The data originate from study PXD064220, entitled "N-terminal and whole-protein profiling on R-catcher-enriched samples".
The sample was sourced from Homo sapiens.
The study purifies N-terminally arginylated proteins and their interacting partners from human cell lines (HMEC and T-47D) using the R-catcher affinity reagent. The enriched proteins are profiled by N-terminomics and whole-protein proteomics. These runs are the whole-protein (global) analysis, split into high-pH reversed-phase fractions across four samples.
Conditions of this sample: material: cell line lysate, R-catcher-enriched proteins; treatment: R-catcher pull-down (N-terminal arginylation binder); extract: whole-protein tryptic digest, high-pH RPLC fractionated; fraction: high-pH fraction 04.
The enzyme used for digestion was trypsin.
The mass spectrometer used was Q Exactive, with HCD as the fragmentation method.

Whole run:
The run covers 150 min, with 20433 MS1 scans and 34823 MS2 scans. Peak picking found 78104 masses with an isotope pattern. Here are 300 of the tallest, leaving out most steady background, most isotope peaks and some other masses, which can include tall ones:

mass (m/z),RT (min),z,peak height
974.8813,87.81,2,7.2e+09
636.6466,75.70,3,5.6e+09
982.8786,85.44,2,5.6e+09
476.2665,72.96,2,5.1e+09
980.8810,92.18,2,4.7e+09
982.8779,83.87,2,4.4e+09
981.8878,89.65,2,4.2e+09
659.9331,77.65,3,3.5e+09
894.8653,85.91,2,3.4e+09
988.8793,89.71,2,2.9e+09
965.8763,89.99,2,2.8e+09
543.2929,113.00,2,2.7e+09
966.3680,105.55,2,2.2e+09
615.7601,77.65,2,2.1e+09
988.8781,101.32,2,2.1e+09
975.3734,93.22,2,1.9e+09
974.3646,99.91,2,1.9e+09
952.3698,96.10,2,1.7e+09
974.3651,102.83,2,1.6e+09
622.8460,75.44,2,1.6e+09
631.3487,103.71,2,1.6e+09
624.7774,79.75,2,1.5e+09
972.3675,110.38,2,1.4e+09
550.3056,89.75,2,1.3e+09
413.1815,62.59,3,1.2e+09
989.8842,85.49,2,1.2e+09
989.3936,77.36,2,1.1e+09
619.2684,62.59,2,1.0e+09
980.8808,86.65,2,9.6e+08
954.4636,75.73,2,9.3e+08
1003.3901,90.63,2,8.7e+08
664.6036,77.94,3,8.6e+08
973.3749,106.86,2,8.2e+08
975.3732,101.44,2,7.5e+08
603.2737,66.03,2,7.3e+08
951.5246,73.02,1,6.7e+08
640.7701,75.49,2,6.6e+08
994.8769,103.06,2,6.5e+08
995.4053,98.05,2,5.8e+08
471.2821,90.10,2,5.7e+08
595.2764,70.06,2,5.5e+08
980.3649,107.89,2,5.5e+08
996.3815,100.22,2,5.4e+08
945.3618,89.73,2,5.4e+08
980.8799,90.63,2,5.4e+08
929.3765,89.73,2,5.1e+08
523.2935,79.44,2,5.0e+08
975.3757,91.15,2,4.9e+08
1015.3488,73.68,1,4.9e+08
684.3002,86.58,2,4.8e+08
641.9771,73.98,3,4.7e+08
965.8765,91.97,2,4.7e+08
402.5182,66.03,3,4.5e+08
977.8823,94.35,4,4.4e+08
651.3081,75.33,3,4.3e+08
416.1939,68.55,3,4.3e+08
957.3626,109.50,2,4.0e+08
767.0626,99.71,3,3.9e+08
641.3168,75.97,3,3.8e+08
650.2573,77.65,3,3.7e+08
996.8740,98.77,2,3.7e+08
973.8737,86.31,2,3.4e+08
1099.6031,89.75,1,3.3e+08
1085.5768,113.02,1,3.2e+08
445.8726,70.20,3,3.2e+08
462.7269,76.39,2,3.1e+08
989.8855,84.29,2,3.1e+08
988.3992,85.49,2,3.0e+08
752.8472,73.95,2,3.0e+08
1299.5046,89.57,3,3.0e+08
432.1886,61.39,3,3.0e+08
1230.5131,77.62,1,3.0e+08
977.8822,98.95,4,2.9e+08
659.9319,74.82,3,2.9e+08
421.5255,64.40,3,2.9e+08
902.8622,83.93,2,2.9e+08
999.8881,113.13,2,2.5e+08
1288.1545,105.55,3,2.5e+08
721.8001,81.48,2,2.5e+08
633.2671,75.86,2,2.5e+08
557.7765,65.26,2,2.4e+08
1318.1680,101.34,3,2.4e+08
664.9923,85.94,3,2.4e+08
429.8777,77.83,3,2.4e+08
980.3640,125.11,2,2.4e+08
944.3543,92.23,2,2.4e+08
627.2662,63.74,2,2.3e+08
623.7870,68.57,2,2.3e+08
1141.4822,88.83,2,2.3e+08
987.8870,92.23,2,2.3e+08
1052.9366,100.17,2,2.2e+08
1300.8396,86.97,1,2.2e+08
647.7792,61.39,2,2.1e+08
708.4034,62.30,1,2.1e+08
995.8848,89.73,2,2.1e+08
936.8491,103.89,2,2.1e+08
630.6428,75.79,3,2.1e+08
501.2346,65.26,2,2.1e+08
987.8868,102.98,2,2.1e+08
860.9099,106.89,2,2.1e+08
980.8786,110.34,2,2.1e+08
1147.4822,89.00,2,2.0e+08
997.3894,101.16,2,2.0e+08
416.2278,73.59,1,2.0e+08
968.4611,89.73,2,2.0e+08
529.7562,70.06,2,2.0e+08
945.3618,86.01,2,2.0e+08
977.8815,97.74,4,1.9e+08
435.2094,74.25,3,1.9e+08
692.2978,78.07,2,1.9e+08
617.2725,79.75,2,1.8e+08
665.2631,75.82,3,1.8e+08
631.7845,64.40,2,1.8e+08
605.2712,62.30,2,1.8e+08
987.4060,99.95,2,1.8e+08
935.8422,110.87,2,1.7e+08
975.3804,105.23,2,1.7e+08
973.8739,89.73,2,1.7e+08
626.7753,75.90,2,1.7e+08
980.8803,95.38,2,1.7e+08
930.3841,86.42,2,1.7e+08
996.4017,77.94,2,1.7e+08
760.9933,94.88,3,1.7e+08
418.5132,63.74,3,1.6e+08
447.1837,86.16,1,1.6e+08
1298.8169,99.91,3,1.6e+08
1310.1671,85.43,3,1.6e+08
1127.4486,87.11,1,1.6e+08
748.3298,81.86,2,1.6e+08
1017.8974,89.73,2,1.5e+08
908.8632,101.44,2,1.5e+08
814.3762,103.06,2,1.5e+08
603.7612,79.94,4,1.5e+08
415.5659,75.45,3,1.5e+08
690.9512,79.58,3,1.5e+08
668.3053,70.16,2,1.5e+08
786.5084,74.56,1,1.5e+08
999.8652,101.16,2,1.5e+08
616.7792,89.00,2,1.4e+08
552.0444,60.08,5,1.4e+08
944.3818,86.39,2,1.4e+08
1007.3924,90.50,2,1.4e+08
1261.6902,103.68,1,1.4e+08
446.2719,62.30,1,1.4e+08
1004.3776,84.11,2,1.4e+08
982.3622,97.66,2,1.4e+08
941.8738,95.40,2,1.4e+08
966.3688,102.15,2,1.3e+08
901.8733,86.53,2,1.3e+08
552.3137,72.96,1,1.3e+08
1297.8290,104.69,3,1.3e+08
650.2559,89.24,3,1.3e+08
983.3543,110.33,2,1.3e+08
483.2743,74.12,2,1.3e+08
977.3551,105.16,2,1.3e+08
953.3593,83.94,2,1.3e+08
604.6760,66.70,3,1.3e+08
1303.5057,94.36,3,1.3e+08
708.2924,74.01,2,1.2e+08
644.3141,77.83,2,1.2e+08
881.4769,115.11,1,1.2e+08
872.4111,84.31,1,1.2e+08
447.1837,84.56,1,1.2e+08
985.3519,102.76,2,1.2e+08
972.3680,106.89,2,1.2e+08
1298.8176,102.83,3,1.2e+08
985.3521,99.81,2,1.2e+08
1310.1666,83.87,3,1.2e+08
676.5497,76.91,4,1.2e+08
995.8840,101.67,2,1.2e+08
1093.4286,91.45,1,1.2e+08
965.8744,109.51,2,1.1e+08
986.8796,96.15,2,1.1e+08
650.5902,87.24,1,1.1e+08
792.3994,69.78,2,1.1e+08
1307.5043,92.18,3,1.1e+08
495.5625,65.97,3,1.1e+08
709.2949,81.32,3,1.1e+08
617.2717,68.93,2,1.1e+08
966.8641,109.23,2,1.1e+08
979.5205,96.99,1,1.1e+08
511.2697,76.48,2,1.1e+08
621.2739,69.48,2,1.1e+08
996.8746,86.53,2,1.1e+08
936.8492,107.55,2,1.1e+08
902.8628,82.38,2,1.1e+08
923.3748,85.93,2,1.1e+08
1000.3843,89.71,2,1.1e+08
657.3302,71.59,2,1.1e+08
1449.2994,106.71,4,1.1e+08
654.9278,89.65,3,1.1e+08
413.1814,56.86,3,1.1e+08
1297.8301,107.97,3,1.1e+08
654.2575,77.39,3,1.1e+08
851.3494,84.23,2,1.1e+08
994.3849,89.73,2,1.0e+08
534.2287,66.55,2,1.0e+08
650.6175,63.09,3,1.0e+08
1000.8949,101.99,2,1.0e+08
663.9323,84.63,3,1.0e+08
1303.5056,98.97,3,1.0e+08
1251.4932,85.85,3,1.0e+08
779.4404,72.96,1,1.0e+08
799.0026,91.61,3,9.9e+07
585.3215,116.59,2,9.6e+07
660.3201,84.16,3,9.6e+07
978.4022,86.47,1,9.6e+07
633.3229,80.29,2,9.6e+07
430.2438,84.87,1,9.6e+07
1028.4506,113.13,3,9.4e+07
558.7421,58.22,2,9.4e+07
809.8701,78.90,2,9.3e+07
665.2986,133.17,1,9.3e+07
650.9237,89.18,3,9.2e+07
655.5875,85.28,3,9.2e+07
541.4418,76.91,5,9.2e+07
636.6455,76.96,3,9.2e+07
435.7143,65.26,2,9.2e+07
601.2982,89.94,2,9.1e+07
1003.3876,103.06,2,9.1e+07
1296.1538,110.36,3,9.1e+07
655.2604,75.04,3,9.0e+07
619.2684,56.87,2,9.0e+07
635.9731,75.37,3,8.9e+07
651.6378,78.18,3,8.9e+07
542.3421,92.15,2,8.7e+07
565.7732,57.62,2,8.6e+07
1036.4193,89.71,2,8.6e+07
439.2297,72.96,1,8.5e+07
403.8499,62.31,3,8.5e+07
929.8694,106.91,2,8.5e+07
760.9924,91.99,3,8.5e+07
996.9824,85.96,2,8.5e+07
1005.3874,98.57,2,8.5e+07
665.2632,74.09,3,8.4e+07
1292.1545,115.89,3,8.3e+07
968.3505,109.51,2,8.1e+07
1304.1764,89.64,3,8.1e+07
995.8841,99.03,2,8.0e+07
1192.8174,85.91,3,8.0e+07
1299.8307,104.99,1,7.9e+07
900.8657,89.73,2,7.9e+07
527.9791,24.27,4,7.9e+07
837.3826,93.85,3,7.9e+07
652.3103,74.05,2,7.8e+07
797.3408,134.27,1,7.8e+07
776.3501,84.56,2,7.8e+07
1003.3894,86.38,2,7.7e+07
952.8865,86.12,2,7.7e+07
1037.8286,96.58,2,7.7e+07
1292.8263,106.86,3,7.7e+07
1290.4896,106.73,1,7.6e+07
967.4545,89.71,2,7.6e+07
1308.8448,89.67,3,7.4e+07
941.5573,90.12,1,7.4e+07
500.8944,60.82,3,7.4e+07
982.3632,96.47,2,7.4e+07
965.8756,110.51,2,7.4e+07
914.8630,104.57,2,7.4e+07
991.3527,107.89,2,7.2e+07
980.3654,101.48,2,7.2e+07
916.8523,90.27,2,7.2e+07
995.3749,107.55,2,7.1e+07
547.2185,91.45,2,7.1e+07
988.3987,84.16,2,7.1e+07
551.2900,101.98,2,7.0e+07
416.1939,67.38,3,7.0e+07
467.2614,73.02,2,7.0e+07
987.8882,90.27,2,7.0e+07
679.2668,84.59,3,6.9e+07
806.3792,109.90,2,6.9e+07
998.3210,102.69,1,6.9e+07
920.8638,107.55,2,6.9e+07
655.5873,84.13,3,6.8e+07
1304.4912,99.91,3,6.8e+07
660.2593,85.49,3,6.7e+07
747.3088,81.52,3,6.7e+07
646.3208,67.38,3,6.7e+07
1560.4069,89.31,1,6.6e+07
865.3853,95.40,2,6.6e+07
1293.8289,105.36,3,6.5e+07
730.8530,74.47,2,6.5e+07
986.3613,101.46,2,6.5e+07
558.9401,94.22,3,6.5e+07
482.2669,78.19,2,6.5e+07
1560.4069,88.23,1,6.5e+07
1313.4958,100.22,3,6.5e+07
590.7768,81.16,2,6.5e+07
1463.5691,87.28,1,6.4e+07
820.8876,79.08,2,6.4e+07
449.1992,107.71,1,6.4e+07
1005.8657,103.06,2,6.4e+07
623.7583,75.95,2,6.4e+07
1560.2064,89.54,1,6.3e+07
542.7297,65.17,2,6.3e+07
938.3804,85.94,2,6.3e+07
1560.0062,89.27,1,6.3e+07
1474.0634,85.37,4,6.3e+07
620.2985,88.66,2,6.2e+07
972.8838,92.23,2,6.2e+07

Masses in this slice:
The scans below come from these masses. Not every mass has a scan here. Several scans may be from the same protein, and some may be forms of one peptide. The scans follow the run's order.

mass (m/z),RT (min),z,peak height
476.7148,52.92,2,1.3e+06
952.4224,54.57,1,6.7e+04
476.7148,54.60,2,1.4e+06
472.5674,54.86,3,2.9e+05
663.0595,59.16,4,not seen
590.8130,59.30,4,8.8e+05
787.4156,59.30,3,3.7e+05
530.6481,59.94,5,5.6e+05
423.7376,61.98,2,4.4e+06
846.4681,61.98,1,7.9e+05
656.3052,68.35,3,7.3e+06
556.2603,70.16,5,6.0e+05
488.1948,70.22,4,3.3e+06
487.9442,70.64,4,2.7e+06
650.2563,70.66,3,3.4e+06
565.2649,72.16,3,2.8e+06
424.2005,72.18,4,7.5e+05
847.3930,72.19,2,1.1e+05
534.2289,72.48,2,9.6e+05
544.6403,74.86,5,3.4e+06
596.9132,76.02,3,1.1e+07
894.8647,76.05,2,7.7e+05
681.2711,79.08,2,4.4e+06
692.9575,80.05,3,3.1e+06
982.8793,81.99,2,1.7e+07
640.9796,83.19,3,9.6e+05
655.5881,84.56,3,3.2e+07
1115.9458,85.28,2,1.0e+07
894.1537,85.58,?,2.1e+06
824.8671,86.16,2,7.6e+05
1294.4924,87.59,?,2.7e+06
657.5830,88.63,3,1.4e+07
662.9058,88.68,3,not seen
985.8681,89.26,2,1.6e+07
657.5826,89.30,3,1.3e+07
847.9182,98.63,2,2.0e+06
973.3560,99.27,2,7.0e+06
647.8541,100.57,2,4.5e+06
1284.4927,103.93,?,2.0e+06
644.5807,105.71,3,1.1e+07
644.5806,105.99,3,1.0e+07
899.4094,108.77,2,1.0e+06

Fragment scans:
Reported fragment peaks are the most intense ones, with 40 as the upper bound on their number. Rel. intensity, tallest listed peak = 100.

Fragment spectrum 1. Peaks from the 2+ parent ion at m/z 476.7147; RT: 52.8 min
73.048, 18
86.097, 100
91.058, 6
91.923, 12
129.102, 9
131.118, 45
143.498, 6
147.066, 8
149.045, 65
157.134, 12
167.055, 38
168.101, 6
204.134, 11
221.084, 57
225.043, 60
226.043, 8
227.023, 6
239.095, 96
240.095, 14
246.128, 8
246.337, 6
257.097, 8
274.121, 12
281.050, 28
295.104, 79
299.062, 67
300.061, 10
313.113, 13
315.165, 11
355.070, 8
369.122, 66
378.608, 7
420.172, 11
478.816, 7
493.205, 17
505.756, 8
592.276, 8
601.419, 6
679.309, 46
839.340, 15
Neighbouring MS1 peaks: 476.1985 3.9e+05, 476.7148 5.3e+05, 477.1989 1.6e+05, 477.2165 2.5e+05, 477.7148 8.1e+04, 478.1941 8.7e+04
First choice: LC[+57.0215]SVC[+57.0215]EGK 0.99
Marked peaks: immonium L/I = 86.10; y1-H2O = 129.10; y2 = 204.13; a2 = 246.13; b2 = 274.12; y3-H2O = 315.17; y7 2+ = 420.17; y4 = 493.21; y5 = 592.28; y6 = 679.31; y7 = 839.34

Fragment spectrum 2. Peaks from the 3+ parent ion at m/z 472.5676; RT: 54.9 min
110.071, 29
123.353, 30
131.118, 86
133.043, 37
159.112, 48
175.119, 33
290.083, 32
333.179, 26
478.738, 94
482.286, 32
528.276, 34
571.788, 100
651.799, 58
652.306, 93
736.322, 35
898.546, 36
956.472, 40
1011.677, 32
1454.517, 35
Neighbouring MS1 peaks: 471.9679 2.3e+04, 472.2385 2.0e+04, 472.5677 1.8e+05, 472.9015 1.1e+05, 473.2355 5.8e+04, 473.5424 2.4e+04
First choice: LC[+57.0215]SVC[+57.0215]EGKGLHR 0.99
Marked peaks: immonium H = 110.07; immonium C(cam) = 133.04; y1 = 175.12; int(C[+57.0215]E) = 290.08; y8 2+ = 478.74; y4 = 482.29; y9 2+ = 528.28; y10 2+ = 571.79; y11 2+ = 651.80; y8 = 956.47

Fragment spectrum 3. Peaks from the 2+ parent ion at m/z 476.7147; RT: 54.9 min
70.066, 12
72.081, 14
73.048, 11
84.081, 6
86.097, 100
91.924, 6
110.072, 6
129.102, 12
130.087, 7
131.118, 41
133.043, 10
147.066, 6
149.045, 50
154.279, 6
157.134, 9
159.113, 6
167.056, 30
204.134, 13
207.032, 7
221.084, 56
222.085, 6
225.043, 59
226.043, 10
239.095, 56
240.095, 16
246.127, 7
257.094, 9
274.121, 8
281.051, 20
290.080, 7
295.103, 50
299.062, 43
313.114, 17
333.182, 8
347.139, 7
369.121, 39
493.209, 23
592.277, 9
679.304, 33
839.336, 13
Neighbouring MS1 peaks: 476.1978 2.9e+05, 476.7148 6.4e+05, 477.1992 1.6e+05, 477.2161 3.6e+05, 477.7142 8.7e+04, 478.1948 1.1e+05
Same precursor as scan 1, but 2 min later. The peaks in common include that scan's b2, y2, y4, y5, y6 and y7.
First choice: LC[+57.0215]SVC[+57.0215]EGK 0.99
Marked peaks: immonium V = 72.08; immonium K-NH3 = 84.08; immonium L/I = 86.10; y1-H2O = 129.10; y1-NH3 = 130.09; immonium C(cam) = 133.04; y2 = 204.13; a2 = 246.13; b2 = 274.12; y3 = 333.18; int(C[+57.0215]SV) = 347.14; y4 = 493.21; y5 = 592.28; y6 = 679.30; y7 = 839.34

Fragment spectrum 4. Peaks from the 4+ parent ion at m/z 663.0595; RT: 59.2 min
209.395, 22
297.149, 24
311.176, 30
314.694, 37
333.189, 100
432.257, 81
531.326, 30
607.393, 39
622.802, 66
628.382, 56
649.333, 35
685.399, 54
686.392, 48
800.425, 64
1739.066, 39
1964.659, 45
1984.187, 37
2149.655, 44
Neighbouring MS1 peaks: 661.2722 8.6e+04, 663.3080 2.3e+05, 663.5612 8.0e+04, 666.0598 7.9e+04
First choice: EAPRNMVHPNVIC[+57.0215]DGC[+57.0215]NGPVVGTR 0.60; alternatively none of these 0.40
Marked peaks: y6 2+ = 314.69; y3 = 333.19; y4 = 432.26; y5 = 531.33; y6 = 628.38; y7 = 685.40

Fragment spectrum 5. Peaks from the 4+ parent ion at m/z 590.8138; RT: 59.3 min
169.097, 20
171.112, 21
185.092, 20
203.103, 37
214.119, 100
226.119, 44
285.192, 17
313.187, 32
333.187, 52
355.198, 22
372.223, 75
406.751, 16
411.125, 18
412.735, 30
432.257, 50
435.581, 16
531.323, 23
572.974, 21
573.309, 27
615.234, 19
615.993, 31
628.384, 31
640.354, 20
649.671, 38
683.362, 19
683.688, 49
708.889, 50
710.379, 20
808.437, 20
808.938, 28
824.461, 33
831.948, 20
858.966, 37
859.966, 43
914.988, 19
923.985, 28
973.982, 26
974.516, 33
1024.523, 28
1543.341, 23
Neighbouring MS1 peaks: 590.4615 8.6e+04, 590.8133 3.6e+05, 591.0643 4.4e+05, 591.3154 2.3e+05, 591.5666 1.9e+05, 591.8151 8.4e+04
First choice: AAAVTTETAQHAQGAKPQVQPQK 0.90
Marked peaks: int(AV) = 171.11; int(TT-H2O) = 185.09; int(TT) = 203.10; b3 = 214.12; int(PQ) = 226.12; a4 = 285.19; b4 = 313.19; y3-NH3 = 355.20; y3 = 372.22; y7 2+ = 412.74; y16 3+ = 572.97; y16 3+ isotope = 573.31; y17 3+ = 615.99; y12 2+ = 640.35; y18 3+ = 649.67; y19 3+ = 683.36; y13 2+ = 708.89; y6-NH3 = 710.38; y15 2+ = 808.44; y15 2+ isotope = 808.94; y7 = 824.46; y16 2+ = 858.97; y19 2+ = 1024.52

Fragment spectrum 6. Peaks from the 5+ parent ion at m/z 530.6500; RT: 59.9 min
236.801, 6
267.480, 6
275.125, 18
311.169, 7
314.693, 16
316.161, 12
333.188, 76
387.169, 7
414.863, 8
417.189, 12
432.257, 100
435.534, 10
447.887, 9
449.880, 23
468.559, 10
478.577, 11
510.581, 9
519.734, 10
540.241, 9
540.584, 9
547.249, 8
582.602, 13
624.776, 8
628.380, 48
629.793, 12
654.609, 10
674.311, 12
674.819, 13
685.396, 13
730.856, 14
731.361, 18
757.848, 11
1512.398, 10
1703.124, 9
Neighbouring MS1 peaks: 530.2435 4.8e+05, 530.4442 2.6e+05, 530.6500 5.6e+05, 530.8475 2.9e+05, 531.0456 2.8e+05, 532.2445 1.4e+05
First choice: EAPRNMVHPNVIC[+57.0215]DGC[+57.0215]NGPVVGTR 0.60; alternatively none of these 0.40
Marked peaks: int(PNV) = 311.17; y6 2+ = 314.69; y3-NH3 = 316.16; y3 = 333.19; y4 = 432.26; y6 = 628.38; y7 = 685.40

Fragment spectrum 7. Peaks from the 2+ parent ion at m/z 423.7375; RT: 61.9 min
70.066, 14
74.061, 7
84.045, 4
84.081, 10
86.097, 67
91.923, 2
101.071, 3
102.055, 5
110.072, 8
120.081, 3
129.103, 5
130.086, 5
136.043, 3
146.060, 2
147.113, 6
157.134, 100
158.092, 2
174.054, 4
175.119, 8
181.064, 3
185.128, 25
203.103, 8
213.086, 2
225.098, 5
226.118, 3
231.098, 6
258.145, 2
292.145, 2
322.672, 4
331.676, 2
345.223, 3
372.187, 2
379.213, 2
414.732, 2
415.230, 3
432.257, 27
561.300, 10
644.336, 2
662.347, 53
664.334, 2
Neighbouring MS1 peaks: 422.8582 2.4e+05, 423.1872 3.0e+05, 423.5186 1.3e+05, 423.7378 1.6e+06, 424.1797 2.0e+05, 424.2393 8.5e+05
First choice: ALTEEKR 0.90
Marked peaks: immonium T = 74.06; immonium E-H2O = 84.05; immonium K-NH3 = 84.08; immonium L/I = 86.10; immonium E = 102.06; a2 = 157.13; y1-NH3 = 158.09; y1 = 175.12; b2 = 185.13; int(TE-CO) = 203.10; int(TE-H2O) = 213.09; int(TE) = 231.10; int(EK) = 258.15; y5-H2O 2+ = 322.67; y5 2+ = 331.68; y6-H2O 2+ = 379.21; parent-H2O 2+ = 414.73; y3 = 432.26; y4 = 561.30; y5-H2O = 644.34; y5 = 662.35

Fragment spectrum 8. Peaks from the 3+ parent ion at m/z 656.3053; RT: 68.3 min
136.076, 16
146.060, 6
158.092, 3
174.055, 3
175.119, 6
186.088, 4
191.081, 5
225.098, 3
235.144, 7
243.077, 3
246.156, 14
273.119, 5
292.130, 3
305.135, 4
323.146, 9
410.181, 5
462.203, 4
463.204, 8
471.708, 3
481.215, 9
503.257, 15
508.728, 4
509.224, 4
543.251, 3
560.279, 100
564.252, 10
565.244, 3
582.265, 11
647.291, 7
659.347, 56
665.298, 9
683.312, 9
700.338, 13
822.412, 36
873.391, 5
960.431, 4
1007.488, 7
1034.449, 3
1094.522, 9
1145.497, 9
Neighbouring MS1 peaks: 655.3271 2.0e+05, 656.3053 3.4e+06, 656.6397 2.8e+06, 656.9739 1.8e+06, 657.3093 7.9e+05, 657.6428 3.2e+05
First choice: ELFRSTGHGGRC[+57.0215]HHC[+57.0215]R 0.30; alternatively TFPTM[+15.9949]KM[+15.9949]FEYVRNDR 0.15; alternatively none of these 0.55
The evidence is split between these peptides.
Marked peaks for the first candidate: y1-NH3 = 158.09; y1 = 175.12; y4 2+ = 305.14; y6 2+ = 463.20

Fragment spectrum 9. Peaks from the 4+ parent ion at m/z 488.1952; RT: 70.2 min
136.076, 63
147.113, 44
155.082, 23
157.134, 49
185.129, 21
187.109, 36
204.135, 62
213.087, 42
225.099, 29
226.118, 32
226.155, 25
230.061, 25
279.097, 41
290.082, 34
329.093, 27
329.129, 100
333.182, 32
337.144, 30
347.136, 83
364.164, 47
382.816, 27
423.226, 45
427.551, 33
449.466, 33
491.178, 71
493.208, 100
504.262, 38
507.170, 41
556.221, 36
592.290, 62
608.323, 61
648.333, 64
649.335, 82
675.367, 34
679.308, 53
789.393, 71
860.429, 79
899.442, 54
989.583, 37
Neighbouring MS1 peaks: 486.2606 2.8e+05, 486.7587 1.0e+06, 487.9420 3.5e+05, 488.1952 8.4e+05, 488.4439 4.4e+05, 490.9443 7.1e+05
First choice: C[+57.0215]SVC[+57.0215]PDYDLC[+57.0215]SVC[+57.0215]EGK isolated at M+1 0.90
Marked peaks: immonium Y = 136.08; y1 = 147.11; y2-NH3 = 187.11; y2 = 204.14; b2-H2O = 230.06; b3-H2O = 329.13; b3 = 347.14; int(PDYD) = 491.18; y4 = 493.21; b4 = 507.17; y6 = 679.31

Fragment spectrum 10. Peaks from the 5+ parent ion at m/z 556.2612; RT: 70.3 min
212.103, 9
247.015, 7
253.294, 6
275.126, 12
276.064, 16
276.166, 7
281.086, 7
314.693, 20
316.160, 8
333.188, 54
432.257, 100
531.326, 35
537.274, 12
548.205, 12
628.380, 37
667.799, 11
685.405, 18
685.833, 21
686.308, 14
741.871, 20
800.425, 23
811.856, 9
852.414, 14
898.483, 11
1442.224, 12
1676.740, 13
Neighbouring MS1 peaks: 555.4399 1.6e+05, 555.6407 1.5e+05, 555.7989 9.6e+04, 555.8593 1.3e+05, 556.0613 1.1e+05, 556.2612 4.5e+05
First choice: QEAPRNMVHPNVIC[+57.0215]DGC[+57.0215]NGPVVGTR 0.90
Marked peaks: int(PN) = 212.10; int(C[+57.0215]D) = 276.06; y2 = 276.17; y6 2+ = 314.69; y3-NH3 = 316.16; y3 = 333.19; y4 = 432.26; y5 = 531.33; y6 = 628.38; y7 = 685.41

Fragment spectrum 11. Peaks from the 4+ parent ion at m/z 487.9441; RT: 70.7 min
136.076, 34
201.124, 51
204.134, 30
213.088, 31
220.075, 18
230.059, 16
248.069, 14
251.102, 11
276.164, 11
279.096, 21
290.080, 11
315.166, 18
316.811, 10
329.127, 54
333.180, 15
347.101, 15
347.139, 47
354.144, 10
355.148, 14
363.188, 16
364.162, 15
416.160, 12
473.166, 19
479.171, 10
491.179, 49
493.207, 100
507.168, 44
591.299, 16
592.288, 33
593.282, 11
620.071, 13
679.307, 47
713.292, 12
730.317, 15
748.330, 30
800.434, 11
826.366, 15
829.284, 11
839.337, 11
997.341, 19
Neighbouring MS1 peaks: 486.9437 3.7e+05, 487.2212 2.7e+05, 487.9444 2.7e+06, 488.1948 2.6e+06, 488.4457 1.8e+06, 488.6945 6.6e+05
Compared with scan 1, this peptide measures about 996.33 Da heavier. Recurring here: scan 1's y2, y4, y6 and y7.
First choice: C[+57.0215]SVC[+57.0215]PDYDLC[+57.0215]SVC[+57.0215]EGK 0.99
Marked peaks: immonium Y = 136.08; y2 = 204.13; int(PD) = 213.09; a2 = 220.08; b2-H2O = 230.06; b2 = 248.07; int(DY-CO) = 251.10; int(DY) = 279.10; int(C[+57.0215]E) = 290.08; y3-H2O = 315.17; b3-H2O = 329.13; y3 = 333.18; int(C[+57.0215]EG) = 347.10; b3 = 347.14; a4 = 479.17; int(PDYD) = 491.18; y4 = 493.21; b4 = 507.17; y6 = 679.31; y12-NH3 2+ = 713.29; y7 = 839.34; b8 = 997.34

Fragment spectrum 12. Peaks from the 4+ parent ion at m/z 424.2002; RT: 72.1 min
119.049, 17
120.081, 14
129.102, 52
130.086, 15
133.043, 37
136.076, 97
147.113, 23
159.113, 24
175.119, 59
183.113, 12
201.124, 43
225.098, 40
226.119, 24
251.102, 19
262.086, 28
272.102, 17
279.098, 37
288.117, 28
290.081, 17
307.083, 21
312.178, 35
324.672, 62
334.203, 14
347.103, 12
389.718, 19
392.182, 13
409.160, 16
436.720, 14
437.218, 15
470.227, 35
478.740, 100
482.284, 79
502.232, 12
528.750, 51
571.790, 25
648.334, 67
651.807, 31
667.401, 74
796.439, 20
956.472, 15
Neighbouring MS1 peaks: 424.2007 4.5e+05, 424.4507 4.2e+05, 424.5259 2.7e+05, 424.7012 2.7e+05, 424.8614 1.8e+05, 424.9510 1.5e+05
Relative to scan 2, this peptide measures about 278.09 Da heavier. The peaks in common include that scan's y1, y4, y8, y8 2+, y10 2+ and y11 2+.
First choice: YDLC[+57.0215]SVC[+57.0215]EGKGLHR 0.99
Marked peaks: immonium C(cam) = 133.04; immonium Y = 136.08; y1 = 175.12; a2 = 251.10; int(C[+57.0215]E-CO) = 262.09; b2 = 279.10; int(C[+57.0215]E) = 290.08; y2 = 312.18; y6 2+ = 334.20; int(C[+57.0215]EG) = 347.10; y7-H2O 2+ = 389.72; b3 = 392.18; y8-NH3 2+ = 470.23; y8 2+ = 478.74; y4 = 482.28; y10 2+ = 571.79; y11 2+ = 651.81; y6 = 667.40; y7 = 796.44; y8 = 956.47

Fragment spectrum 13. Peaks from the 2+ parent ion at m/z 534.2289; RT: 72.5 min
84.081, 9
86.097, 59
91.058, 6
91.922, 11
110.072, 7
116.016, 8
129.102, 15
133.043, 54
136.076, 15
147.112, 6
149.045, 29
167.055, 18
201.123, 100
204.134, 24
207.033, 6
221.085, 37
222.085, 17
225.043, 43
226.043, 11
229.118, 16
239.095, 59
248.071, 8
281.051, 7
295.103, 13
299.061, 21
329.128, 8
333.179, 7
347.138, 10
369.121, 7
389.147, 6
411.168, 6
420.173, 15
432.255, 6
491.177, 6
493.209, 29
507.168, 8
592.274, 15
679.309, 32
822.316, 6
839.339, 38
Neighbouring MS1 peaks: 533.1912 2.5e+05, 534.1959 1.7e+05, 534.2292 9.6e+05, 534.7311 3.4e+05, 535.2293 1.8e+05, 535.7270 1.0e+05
Relative to scan 1, the neutral mass is about 115.03 Da heavier. The peaks in common include scan 1's y2, y4, y5, y6, y7 and y7 2+. Moved by the same mass: scan 1's b2 to 389.15 (b3 here).
First choice: DLC[+57.0215]SVC[+57.0215]EGK 0.99
Marked peaks: immonium K-NH3 = 84.08; immonium L/I = 86.10; y1-H2O = 129.10; immonium C(cam) = 133.04; y1 = 147.11; a2 = 201.12; y2 = 204.13; b2 = 229.12; int(C[+57.0215]S) = 248.07; int(C[+57.0215]SV-H2O) = 329.13; y3 = 333.18; int(C[+57.0215]SV) = 347.14; b3 = 389.15; y7-H2O 2+ = 411.17; y7 2+ = 420.17; y4 = 493.21; int(C[+57.0215]SVC[+57.0215]) = 507.17; y5 = 592.27; y6 = 679.31; y7-NH3 = 822.32; y7 = 839.34

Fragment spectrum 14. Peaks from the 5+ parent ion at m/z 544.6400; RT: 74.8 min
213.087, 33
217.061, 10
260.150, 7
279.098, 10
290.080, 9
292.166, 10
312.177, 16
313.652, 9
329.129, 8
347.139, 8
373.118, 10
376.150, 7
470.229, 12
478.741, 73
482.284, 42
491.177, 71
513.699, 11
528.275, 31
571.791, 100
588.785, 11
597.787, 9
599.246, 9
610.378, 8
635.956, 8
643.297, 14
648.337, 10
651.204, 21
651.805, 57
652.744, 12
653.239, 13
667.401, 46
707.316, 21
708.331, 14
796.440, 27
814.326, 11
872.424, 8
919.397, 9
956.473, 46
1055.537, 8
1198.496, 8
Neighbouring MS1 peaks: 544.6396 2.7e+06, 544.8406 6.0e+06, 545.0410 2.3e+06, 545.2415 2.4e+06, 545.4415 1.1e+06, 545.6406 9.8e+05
First choice: no reliable match

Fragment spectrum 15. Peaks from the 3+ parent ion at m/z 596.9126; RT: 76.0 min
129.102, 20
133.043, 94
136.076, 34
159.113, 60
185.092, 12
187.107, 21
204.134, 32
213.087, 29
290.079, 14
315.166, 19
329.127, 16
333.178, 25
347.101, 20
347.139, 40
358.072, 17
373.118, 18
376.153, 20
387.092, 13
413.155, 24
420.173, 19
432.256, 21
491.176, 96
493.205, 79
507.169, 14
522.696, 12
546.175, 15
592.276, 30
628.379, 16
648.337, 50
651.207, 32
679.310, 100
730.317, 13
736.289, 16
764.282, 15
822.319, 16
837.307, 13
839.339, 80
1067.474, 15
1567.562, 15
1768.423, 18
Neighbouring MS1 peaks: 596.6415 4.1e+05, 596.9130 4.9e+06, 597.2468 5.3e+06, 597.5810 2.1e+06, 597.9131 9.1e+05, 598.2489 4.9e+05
Relative to scan 11, the neutral mass is about 160.03 Da lighter. Recurring here: scan 11's y2, y3, y4, y6 and y7. Moved by the same mass: scan 11's b3 to 187.11 (b2 here), b4 to 347.14 (b3 here), b8 to 837.31 (b7 here).
First choice: SVC[+57.0215]PDYDLC[+57.0215]SVC[+57.0215]EGK 0.99
Marked peaks: y1-H2O = 129.10; immonium C(cam) = 133.04; immonium Y = 136.08; a2 = 159.11; int(PD-CO) = 185.09; b2 = 187.11; y2 = 204.13; int(PD) = 213.09; int(C[+57.0215]E) = 290.08; y3-H2O = 315.17; b3-H2O = 329.13; y3 = 333.18; int(C[+57.0215]EG) = 347.10; b3 = 347.14; int(C[+57.0215]PD) = 373.12; int(PDY) = 376.15; y7 2+ = 420.17; int(PDYD) = 491.18; y4 = 493.21; int(C[+57.0215]SVC[+57.0215]) = 507.17; y5 = 592.28; y6 = 679.31; y7-NH3 = 822.32; b7 = 837.31; y7 = 839.34

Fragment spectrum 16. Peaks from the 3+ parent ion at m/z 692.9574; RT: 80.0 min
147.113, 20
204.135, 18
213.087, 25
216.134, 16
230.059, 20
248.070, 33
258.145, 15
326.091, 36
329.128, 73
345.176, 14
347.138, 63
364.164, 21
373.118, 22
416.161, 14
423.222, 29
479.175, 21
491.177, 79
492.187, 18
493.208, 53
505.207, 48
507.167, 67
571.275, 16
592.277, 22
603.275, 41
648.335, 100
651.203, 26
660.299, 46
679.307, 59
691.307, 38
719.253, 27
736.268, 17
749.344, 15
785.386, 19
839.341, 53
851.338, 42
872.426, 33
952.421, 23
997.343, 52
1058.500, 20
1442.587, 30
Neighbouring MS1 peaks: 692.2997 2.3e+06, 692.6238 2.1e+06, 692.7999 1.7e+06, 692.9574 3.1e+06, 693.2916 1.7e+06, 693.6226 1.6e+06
Against scan 11, the neutral mass is about 128.10 Da heavier. Recurring here: that scan's y2, y4, y6 and y7.
First choice: KC[+57.0215]SVC[+57.0215]PDYDLC[+57.0215]SVC[+57.0215]EGK 0.98
Marked peaks: y1 = 147.11; y2 = 204.14; int(C[+57.0215]SV-H2O) = 329.13; int(C[+57.0215]SV) = 347.14; int(C[+57.0215]PD) = 373.12; int(PDYD) = 491.18; y4 = 493.21; int(C[+57.0215]SVC[+57.0215]) = 507.17; y5 = 592.28; y6 = 679.31; y7 = 839.34; y8 = 952.42; y12 = 1442.59

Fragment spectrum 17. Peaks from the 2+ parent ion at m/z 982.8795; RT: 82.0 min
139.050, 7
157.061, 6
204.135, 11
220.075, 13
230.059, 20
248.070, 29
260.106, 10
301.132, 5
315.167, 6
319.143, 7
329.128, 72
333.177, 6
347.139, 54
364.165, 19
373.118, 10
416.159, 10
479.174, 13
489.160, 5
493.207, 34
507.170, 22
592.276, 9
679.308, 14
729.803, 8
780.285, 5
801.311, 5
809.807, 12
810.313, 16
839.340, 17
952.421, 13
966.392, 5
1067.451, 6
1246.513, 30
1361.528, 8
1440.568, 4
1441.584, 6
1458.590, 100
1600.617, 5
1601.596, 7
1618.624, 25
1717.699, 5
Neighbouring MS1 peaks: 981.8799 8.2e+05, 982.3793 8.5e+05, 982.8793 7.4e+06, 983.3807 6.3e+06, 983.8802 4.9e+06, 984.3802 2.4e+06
First choice: unidentified

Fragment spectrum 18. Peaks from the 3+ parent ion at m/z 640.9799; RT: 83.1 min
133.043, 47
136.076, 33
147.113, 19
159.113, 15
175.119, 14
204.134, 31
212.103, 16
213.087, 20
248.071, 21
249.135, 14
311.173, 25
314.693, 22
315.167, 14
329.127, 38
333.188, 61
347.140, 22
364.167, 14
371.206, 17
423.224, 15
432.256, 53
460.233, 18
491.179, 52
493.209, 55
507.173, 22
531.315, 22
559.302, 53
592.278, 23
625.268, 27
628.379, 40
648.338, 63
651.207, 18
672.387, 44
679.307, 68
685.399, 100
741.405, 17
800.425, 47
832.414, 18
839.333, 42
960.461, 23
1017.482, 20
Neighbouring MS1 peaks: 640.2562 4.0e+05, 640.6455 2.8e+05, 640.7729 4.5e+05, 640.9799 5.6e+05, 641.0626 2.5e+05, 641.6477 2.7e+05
First choice: AM[+15.9949]AEWVKQQAEREAEK isolated at M+1 0.15; alternatively HSLPEDAGRYFDKETR 0.10; alternatively AMAEW[+15.9949]VKQQAEREAEK isolated at M+1 0.05; alternatively none of these 0.70
Marked peaks for the first candidate: y1 = 147.11; b7 = 832.41; b8 = 960.46

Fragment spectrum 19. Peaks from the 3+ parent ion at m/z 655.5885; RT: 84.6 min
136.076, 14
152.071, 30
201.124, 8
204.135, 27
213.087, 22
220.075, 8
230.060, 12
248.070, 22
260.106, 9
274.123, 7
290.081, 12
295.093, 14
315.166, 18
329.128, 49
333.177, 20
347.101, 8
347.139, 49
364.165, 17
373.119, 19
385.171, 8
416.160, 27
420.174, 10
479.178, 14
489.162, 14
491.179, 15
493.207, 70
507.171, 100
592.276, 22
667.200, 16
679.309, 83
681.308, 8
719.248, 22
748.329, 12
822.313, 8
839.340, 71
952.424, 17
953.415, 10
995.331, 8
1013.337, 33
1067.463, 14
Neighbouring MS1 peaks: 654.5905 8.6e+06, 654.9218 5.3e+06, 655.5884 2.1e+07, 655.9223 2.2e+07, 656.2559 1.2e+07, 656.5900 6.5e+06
Relative to scan 11, this peptide measures about 16.00 Da heavier. Shared peaks include that scan's b2, b3, b4, y2, y3, y4, y6 and y7. Moved by the same mass: scan 11's b8 to 1013.34.
First choice: C[+57.0215]SVC[+57.0215]P[+15.9949]DYDLC[+57.0215]SVC[+57.0215]EGK 0.60; alternatively none of these 0.40
Marked peaks: immonium Y = 136.08; y2 = 204.14; a2 = 220.08; b2-H2O = 230.06; b2 = 248.07; int(VC[+57.0215]) = 260.11; int(LC[+57.0215]) = 274.12; int(C[+57.0215]E) = 290.08; y3-H2O = 315.17; b3-H2O = 329.13; y3 = 333.18; int(C[+57.0215]EG) = 347.10; b3 = 347.14; y7 2+ = 420.17; a4 = 479.18; b4-H2O = 489.16; y4 = 493.21; b4 = 507.17; y5 = 592.28; y6 = 679.31; y7-NH3 = 822.31; y7 = 839.34; y8 = 952.42; b8-H2O = 995.33; b8 = 1013.34

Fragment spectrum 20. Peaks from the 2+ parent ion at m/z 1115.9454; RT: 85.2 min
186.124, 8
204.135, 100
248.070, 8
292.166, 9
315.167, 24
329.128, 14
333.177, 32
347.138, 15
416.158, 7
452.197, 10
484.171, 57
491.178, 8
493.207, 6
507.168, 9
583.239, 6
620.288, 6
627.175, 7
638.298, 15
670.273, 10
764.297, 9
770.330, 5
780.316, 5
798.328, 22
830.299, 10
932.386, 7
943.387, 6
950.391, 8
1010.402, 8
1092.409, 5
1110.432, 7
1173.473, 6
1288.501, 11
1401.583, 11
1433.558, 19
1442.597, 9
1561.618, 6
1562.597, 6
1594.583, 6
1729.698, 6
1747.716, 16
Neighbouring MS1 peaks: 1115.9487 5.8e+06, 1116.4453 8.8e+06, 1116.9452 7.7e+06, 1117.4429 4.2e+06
First choice: YKC[+57.0215]SVC[+57.0215]PDYDLC[+57.0215]SVC[+47.9847]EGK 0.90
Marked peaks: y2-H2O = 186.12; y2 = 204.14; int(C[+57.0215]S) = 248.07; b2 = 292.17; y3-H2O = 315.17; int(C[+57.0215]SV-H2O) = 329.13; y3 = 333.18; int(C[+57.0215]SV) = 347.14; b3 = 452.20; y4 = 484.17; int(PDYD) = 491.18; int(C[+57.0215]SVC[+57.0215]) = 507.17; y5 = 583.24; b5-H2O = 620.29; b5 = 638.30; y6 = 670.27; int(PDYDLC[+57.0215]) = 764.30; a6 = 770.33; b6-H2O = 780.32; b6 = 798.33; y7 = 830.30; y8 = 943.39; b8 = 1010.40; b9 = 1173.47; b10 = 1288.50; b11 = 1401.58; y12 = 1433.56; b12 = 1561.62; b14-H2O = 1729.70; b14 = 1747.72

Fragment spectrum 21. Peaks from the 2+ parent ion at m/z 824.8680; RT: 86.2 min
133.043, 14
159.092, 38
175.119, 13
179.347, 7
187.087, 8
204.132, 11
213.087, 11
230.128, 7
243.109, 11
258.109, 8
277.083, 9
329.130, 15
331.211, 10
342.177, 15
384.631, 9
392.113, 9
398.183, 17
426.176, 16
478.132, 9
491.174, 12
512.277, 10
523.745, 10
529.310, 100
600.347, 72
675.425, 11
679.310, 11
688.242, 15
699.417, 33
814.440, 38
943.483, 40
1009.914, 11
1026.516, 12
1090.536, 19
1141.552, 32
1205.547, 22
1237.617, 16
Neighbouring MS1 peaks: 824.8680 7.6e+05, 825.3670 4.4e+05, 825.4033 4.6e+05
First choice: EGAWDM[+15.9949]EDVAPTGVR 0.99
Marked peaks: immonium W = 159.09; y1 = 175.12; b3 = 258.11; int(M[+15.9949]E) = 277.08; y3 = 331.21; int(DM[+15.9949]E) = 392.11; b4-H2O = 426.18; y5-NH3 = 512.28; y5 = 529.31; y6 = 600.35; b6-H2O = 688.24; y7 = 699.42; y8 = 814.44; y9 = 943.48; y10 = 1090.54; y11-CH4SO = 1141.55; y11 = 1205.55

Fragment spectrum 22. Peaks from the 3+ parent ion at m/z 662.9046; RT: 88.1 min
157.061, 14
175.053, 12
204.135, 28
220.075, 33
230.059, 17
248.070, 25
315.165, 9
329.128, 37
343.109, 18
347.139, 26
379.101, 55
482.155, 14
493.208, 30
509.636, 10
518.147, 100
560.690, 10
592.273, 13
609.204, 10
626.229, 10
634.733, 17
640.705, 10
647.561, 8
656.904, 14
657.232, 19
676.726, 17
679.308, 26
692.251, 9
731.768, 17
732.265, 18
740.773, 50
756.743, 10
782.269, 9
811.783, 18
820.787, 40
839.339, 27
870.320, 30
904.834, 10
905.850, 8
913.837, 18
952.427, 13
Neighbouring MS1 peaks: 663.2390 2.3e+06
Against scan 11, this peptide measures about 37.94 Da heavier. Shared peaks include scan 11's b2, b3, y2, y4, y6 and y7.
First choice: C[+57.0215]SVC[+57.0215]PDYDLC[+57.0215]SVC[+57.0215]EGK + a calcium ion in place of two protons (+37.947 Da) (site open) 0.90
Marked peaks: y2 = 204.14; a2 = 220.08; b2-H2O = 230.06; b2 = 248.07; y3-H2O = 315.17; b3-H2O = 329.13; b3 = 347.14; y4 = 493.21; y5 = 592.27; parent-H2O 3+ = 656.90; parent-NH3 3+ = 657.23; y6 = 679.31; y11 2+ = 692.25; y12-H2O 2+ = 731.77; y12-NH3 2+ = 732.27; y12 2+ = 740.77; y13-H2O 2+ = 811.78; y13 2+ = 820.79; y7 = 839.34; y14 2+ = 870.32; y15-H2O 2+ = 904.83; y15 2+ = 913.84; y8 = 952.43

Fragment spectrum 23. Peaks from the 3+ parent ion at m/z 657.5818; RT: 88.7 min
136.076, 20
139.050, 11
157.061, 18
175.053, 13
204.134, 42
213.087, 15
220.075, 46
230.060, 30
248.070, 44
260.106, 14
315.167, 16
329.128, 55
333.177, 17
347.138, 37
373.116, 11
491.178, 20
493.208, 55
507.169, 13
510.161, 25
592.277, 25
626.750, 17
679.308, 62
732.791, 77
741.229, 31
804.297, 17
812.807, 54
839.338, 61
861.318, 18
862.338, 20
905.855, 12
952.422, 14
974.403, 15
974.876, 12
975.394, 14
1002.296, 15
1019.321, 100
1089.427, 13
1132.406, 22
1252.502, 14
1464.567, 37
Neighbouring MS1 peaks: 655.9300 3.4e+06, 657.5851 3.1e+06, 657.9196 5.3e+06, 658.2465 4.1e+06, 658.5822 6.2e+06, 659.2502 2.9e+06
Against scan 11, the neutral mass is about 21.98 Da heavier. Recurring here: scan 11's b2, b3, b4, y2, y3, y4, y6 and y7. Moved by the same mass: scan 11's b8 to 1019.32.
First choice: C[+57.0215]SVC[+57.0215]PDYDLC[+57.0215]SVC[+57.0215]EGK + a sodium ion in place of a proton (+21.982 Da) (site open) 0.90
Marked peaks: immonium Y = 136.08; y2 = 204.13; int(PD) = 213.09; a2 = 220.08; b2-H2O = 230.06; b2 = 248.07; int(VC[+57.0215]) = 260.11; y3-H2O = 315.17; b3-H2O = 329.13; y3 = 333.18; b3 = 347.14; int(C[+57.0215]PD) = 373.12; y4 = 493.21; b4 = 507.17; y5 = 592.28; y10 2+ = 626.75; y6 = 679.31; y12 2+ = 732.79; y13-NH3 2+ = 804.30; y13 2+ = 812.81; y7 = 839.34; y14 2+ = 862.34; y15 2+ = 905.86; y8 = 952.42; b8 = 1019.32; y9 = 1089.43; b9 = 1132.41; y10 = 1252.50; y12 = 1464.57

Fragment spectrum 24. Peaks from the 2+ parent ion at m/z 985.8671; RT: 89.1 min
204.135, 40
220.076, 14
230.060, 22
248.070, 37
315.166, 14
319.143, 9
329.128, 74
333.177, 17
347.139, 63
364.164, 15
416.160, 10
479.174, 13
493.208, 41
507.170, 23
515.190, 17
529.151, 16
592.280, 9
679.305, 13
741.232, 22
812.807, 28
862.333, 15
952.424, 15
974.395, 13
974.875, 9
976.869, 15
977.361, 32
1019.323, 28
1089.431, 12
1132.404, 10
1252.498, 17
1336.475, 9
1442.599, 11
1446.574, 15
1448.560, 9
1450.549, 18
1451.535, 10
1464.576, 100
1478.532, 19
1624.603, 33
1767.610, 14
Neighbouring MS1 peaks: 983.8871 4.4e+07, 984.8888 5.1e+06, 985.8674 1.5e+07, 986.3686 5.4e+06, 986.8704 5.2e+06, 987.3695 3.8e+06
Same neutral mass as scan 23, in a different charge state and at about the same time. A modification may sit on another residue here, which would move the fragments between the two sites. Shared peaks include that scan's y2, y3, y4, y5, y6, y8, y12 and y13 2+.
First choice: C[+57.0215]SVC[+57.0215]PDYDLC[+57.0215]SVC[+57.0215]EGK with a sodium ion in place of a proton (+21.982 Da) (unlocalised) 0.90
Marked peaks: y2 = 204.14; a2 = 220.08; b2-H2O = 230.06; b2 = 248.07; y3-H2O = 315.17; a3 = 319.14; b3-H2O = 329.13; y3 = 333.18; b3 = 347.14; a4 = 479.17; y4 = 493.21; b4 = 507.17; y5 = 592.28; y6 = 679.31; b6 = 741.23; y13 2+ = 812.81; y8 = 952.42; parent-H2O 2+ = 976.87; parent-NH3 2+ = 977.36; b8 = 1019.32; b9 = 1132.40; y12-H2O = 1446.57; a12 = 1450.55; y12 = 1464.58; b12 = 1478.53; y13 = 1624.60; b14 = 1767.61

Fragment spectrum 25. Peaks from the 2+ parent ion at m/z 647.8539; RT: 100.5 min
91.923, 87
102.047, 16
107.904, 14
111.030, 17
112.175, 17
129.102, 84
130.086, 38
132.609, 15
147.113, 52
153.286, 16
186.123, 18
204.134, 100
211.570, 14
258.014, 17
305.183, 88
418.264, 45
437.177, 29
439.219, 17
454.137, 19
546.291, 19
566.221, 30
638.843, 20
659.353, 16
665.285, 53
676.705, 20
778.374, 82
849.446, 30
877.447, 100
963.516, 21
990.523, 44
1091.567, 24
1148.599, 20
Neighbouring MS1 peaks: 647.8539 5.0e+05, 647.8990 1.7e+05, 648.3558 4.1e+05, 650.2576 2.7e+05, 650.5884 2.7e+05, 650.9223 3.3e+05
First choice: HIENGGVAVLTGK 0.45; alternatively TSFFRRAPQGK 0.20; alternatively none of these 0.35
The evidence is split between these peptides.
Marked peaks for the first candidate: y1-H2O = 129.10; y1-NH3 = 130.09; y1 = 147.11; y2-H2O = 186.12; y2 = 204.13; y3 = 305.18; y4 = 418.26; b9 2+ = 439.22; b11 2+ = 546.29; parent-H2O 2+ = 638.84; b8 = 778.37; b9 = 877.45; b10 = 990.52; b11 = 1091.57; b12 = 1148.60

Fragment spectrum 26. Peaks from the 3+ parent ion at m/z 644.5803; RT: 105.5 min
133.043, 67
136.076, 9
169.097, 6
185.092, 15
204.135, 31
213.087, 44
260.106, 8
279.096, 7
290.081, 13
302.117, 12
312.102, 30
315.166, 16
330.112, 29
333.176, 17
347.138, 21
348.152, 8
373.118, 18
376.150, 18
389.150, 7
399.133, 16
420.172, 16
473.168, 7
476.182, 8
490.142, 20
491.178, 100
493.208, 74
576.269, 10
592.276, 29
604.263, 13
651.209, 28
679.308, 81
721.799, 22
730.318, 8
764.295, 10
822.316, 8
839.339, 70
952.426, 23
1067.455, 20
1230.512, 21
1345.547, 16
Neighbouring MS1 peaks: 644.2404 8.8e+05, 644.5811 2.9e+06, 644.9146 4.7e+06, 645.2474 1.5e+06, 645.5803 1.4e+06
Compared with scan 11, this peptide measures about 17.03 Da lighter. The peaks in common include scan 11's y2, y3, y4, y6 and y7. Shifted by that mass: scan 11's b3 to 330.11, b4 to 490.14.
First choice: C[+39.9949]SVC[+57.0215]PDYDLC[+57.0215]SVC[+57.0215]EGK 0.70; alternatively none of these 0.30
Marked peaks: immonium C(cam) = 133.04; immonium Y = 136.08; int(PD-CO) = 185.09; y2 = 204.14; int(PD) = 213.09; int(VC[+57.0215]) = 260.11; int(DY) = 279.10; int(C[+57.0215]E) = 290.08; a3 = 302.12; b3-H2O = 312.10; y3-H2O = 315.17; b3 = 330.11; y3 = 333.18; int(SVC[+57.0215]) = 347.14; int(C[+57.0215]PD) = 373.12; int(PDY) = 376.15; int(DLC[+57.0215]) = 389.15; y7 2+ = 420.17; y4-NH3 = 476.18; b4 = 490.14; int(PDYD) = 491.18; y4 = 493.21; y5 = 592.28; int(PDYDL) = 604.26; y6 = 679.31; y12 2+ = 721.80; int(PDYDLC[+57.0215]) = 764.30; y7-NH3 = 822.32; y7 = 839.34; y8 = 952.43; y9 = 1067.46; y10 = 1230.51; y11 = 1345.55

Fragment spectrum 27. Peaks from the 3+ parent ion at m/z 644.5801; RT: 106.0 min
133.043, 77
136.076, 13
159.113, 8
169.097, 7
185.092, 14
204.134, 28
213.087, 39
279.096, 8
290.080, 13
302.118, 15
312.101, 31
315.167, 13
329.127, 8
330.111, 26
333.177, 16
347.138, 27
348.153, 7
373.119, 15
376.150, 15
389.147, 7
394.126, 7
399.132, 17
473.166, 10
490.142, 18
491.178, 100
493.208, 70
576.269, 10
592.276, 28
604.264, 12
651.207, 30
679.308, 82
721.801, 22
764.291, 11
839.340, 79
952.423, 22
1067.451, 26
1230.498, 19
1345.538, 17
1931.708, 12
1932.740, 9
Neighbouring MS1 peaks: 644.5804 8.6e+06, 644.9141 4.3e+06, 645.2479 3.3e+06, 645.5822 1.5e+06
Against scan 11, the neutral mass is about 17.03 Da lighter. Shared peaks include that scan's y2, y3, y4, y6 and y7. Moved by the same mass: scan 11's b3 to 330.11, b4 to 490.14.
First choice: C[+39.9949]SVC[+57.0215]PDYDLC[+57.0215]SVC[+57.0215]EGK 0.70; alternatively none of these 0.30
Marked peaks: immonium C(cam) = 133.04; immonium Y = 136.08; int(PD-CO) = 185.09; y2 = 204.13; int(PD) = 213.09; int(DY) = 279.10; int(C[+57.0215]E) = 290.08; a3 = 302.12; b3-H2O = 312.10; y3-H2O = 315.17; int(SVC[+57.0215]-H2O) = 329.13; b3 = 330.11; y3 = 333.18; int(SVC[+57.0215]) = 347.14; int(C[+57.0215]PD) = 373.12; int(PDY) = 376.15; int(DLC[+57.0215]) = 389.15; int(DYD) = 394.13; b4 = 490.14; int(PDYD) = 491.18; y4 = 493.21; y5 = 592.28; int(PDYDL) = 604.26; y6 = 679.31; y12 2+ = 721.80; int(PDYDLC[+57.0215]) = 764.29; y7 = 839.34; y8 = 952.42; y9 = 1067.45; y11 = 1345.54

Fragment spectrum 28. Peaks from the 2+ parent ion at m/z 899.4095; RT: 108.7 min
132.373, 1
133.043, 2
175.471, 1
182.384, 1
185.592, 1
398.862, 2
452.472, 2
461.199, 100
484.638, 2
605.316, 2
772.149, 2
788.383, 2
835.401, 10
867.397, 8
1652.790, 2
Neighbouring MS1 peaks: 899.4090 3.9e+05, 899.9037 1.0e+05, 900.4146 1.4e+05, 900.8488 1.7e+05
First choice: no reliable match

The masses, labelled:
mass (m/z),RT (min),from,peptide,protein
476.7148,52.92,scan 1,LC[+57.0215]SVC[+57.0215]EGK,SQSTM1
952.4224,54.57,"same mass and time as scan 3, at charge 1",LC[+57.0215]SVC[+57.0215]EGK,SQSTM1
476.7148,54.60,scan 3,LC[+57.0215]SVC[+57.0215]EGK,SQSTM1
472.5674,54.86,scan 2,LC[+57.0215]SVC[+57.0215]EGKGLHR,SQSTM1
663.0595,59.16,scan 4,EAPRNMVHPNVIC[+57.0215]DGC[+57.0215]NGPVVGTR (uncertain),"SQSTM1, if the peptide is right"
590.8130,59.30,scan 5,AAAVTTETAQHAQGAKPQVQPQK,FECH
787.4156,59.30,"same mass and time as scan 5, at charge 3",AAAVTTETAQHAQGAKPQVQPQK,FECH
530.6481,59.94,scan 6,EAPRNMVHPNVIC[+57.0215]DGC[+57.0215]NGPVVGTR (uncertain),"SQSTM1, if the peptide is right"
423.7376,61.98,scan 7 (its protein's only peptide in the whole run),ALTEEKR,IMPA2 (rests on one peptide)
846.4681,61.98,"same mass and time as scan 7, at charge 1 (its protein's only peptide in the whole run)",ALTEEKR,IMPA2 (rests on one peptide)
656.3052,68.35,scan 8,ELFRSTGHGGRC[+57.0215]HHC[+57.0215]R (only a guess),-
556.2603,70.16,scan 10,QEAPRNMVHPNVIC[+57.0215]DGC[+57.0215]NGPVVGTR,SQSTM1
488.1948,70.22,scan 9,C[+57.0215]SVC[+57.0215]PDYDLC[+57.0215]SVC[+57.0215]EGK isolated at M+1,SQSTM1
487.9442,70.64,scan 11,C[+57.0215]SVC[+57.0215]PDYDLC[+57.0215]SVC[+57.0215]EGK,SQSTM1
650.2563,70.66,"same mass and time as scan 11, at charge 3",C[+57.0215]SVC[+57.0215]PDYDLC[+57.0215]SVC[+57.0215]EGK,SQSTM1
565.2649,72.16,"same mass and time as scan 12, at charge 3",YDLC[+57.0215]SVC[+57.0215]EGKGLHR,SQSTM1
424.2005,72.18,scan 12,YDLC[+57.0215]SVC[+57.0215]EGKGLHR,SQSTM1
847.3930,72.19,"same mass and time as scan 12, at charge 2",YDLC[+57.0215]SVC[+57.0215]EGKGLHR,SQSTM1
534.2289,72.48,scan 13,DLC[+57.0215]SVC[+57.0215]EGK,SQSTM1
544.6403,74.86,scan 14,unassigned,-
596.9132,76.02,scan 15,SVC[+57.0215]PDYDLC[+57.0215]SVC[+57.0215]EGK,SQSTM1
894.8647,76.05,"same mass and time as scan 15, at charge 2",SVC[+57.0215]PDYDLC[+57.0215]SVC[+57.0215]EGK,SQSTM1
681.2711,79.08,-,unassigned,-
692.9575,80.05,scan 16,KC[+57.0215]SVC[+57.0215]PDYDLC[+57.0215]SVC[+57.0215]EGK,SQSTM1
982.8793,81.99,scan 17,unassigned,-
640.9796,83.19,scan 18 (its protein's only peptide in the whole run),AM[+15.9949]AEWVKQQAEREAEK isolated at M+1 (only a guess),"SDE2, if the peptide is right (rests on one peptide)"
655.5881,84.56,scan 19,C[+57.0215]SVC[+57.0215]P[+15.9949]DYDLC[+57.0215]SVC[+57.0215]EGK (uncertain),"SQSTM1, if the peptide is right"
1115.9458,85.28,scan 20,YKC[+57.0215]SVC[+57.0215]PDYDLC[+57.0215]SVC[+47.9847]EGK,SQSTM1
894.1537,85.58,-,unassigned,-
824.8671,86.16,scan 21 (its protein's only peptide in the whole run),EGAWDM[+15.9949]EDVAPTGVR,PHRF1 (rests on one peptide)
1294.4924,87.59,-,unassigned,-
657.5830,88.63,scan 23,C[+57.0215]SVC[+57.0215]PDYDLC[+57.0215]SVC[+57.0215]EGK with a sodium ion in place of a proton (+21.982 Da) (unlocalised),SQSTM1
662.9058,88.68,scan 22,"C[+57.0215]SVC[+57.0215]PDYDLC[+57.0215]SVC[+57.0215]EGK and a calcium ion in place of two protons (+37.947 Da), position not fixed by the fragments",SQSTM1
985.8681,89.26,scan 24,C[+57.0215]SVC[+57.0215]PDYDLC[+57.0215]SVC[+57.0215]EGK with a sodium ion in place of a proton (+21.982 Da); the site is not settled,SQSTM1
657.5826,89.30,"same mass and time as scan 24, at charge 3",C[+57.0215]SVC[+57.0215]PDYDLC[+57.0215]SVC[+57.0215]EGK with a sodium ion in place of a proton (+21.982 Da); the site is not settled,SQSTM1
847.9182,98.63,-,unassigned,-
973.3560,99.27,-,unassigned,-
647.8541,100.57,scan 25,HIENGGVAVLTGK (only a guess),"AIFM1, if the peptide is right"
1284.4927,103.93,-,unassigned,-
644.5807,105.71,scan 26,C[+39.9949]SVC[+57.0215]PDYDLC[+57.0215]SVC[+57.0215]EGK (uncertain),"SQSTM1, if the peptide is right"
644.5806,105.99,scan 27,C[+39.9949]SVC[+57.0215]PDYDLC[+57.0215]SVC[+57.0215]EGK (uncertain),"SQSTM1, if the peptide is right"
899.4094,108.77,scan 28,unassigned,-

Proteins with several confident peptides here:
- Scans 1, 2, 3, 9, 10, 11, 12, 13, 15, 16, 20, 22, 23 and 24: 9 peptides of Sequestosome-1 (SQSTM1, Q13501). These scans cover residues 115-161 of its 440 residues. Scans 4, 6, 19, 26 and 27 may belong here too.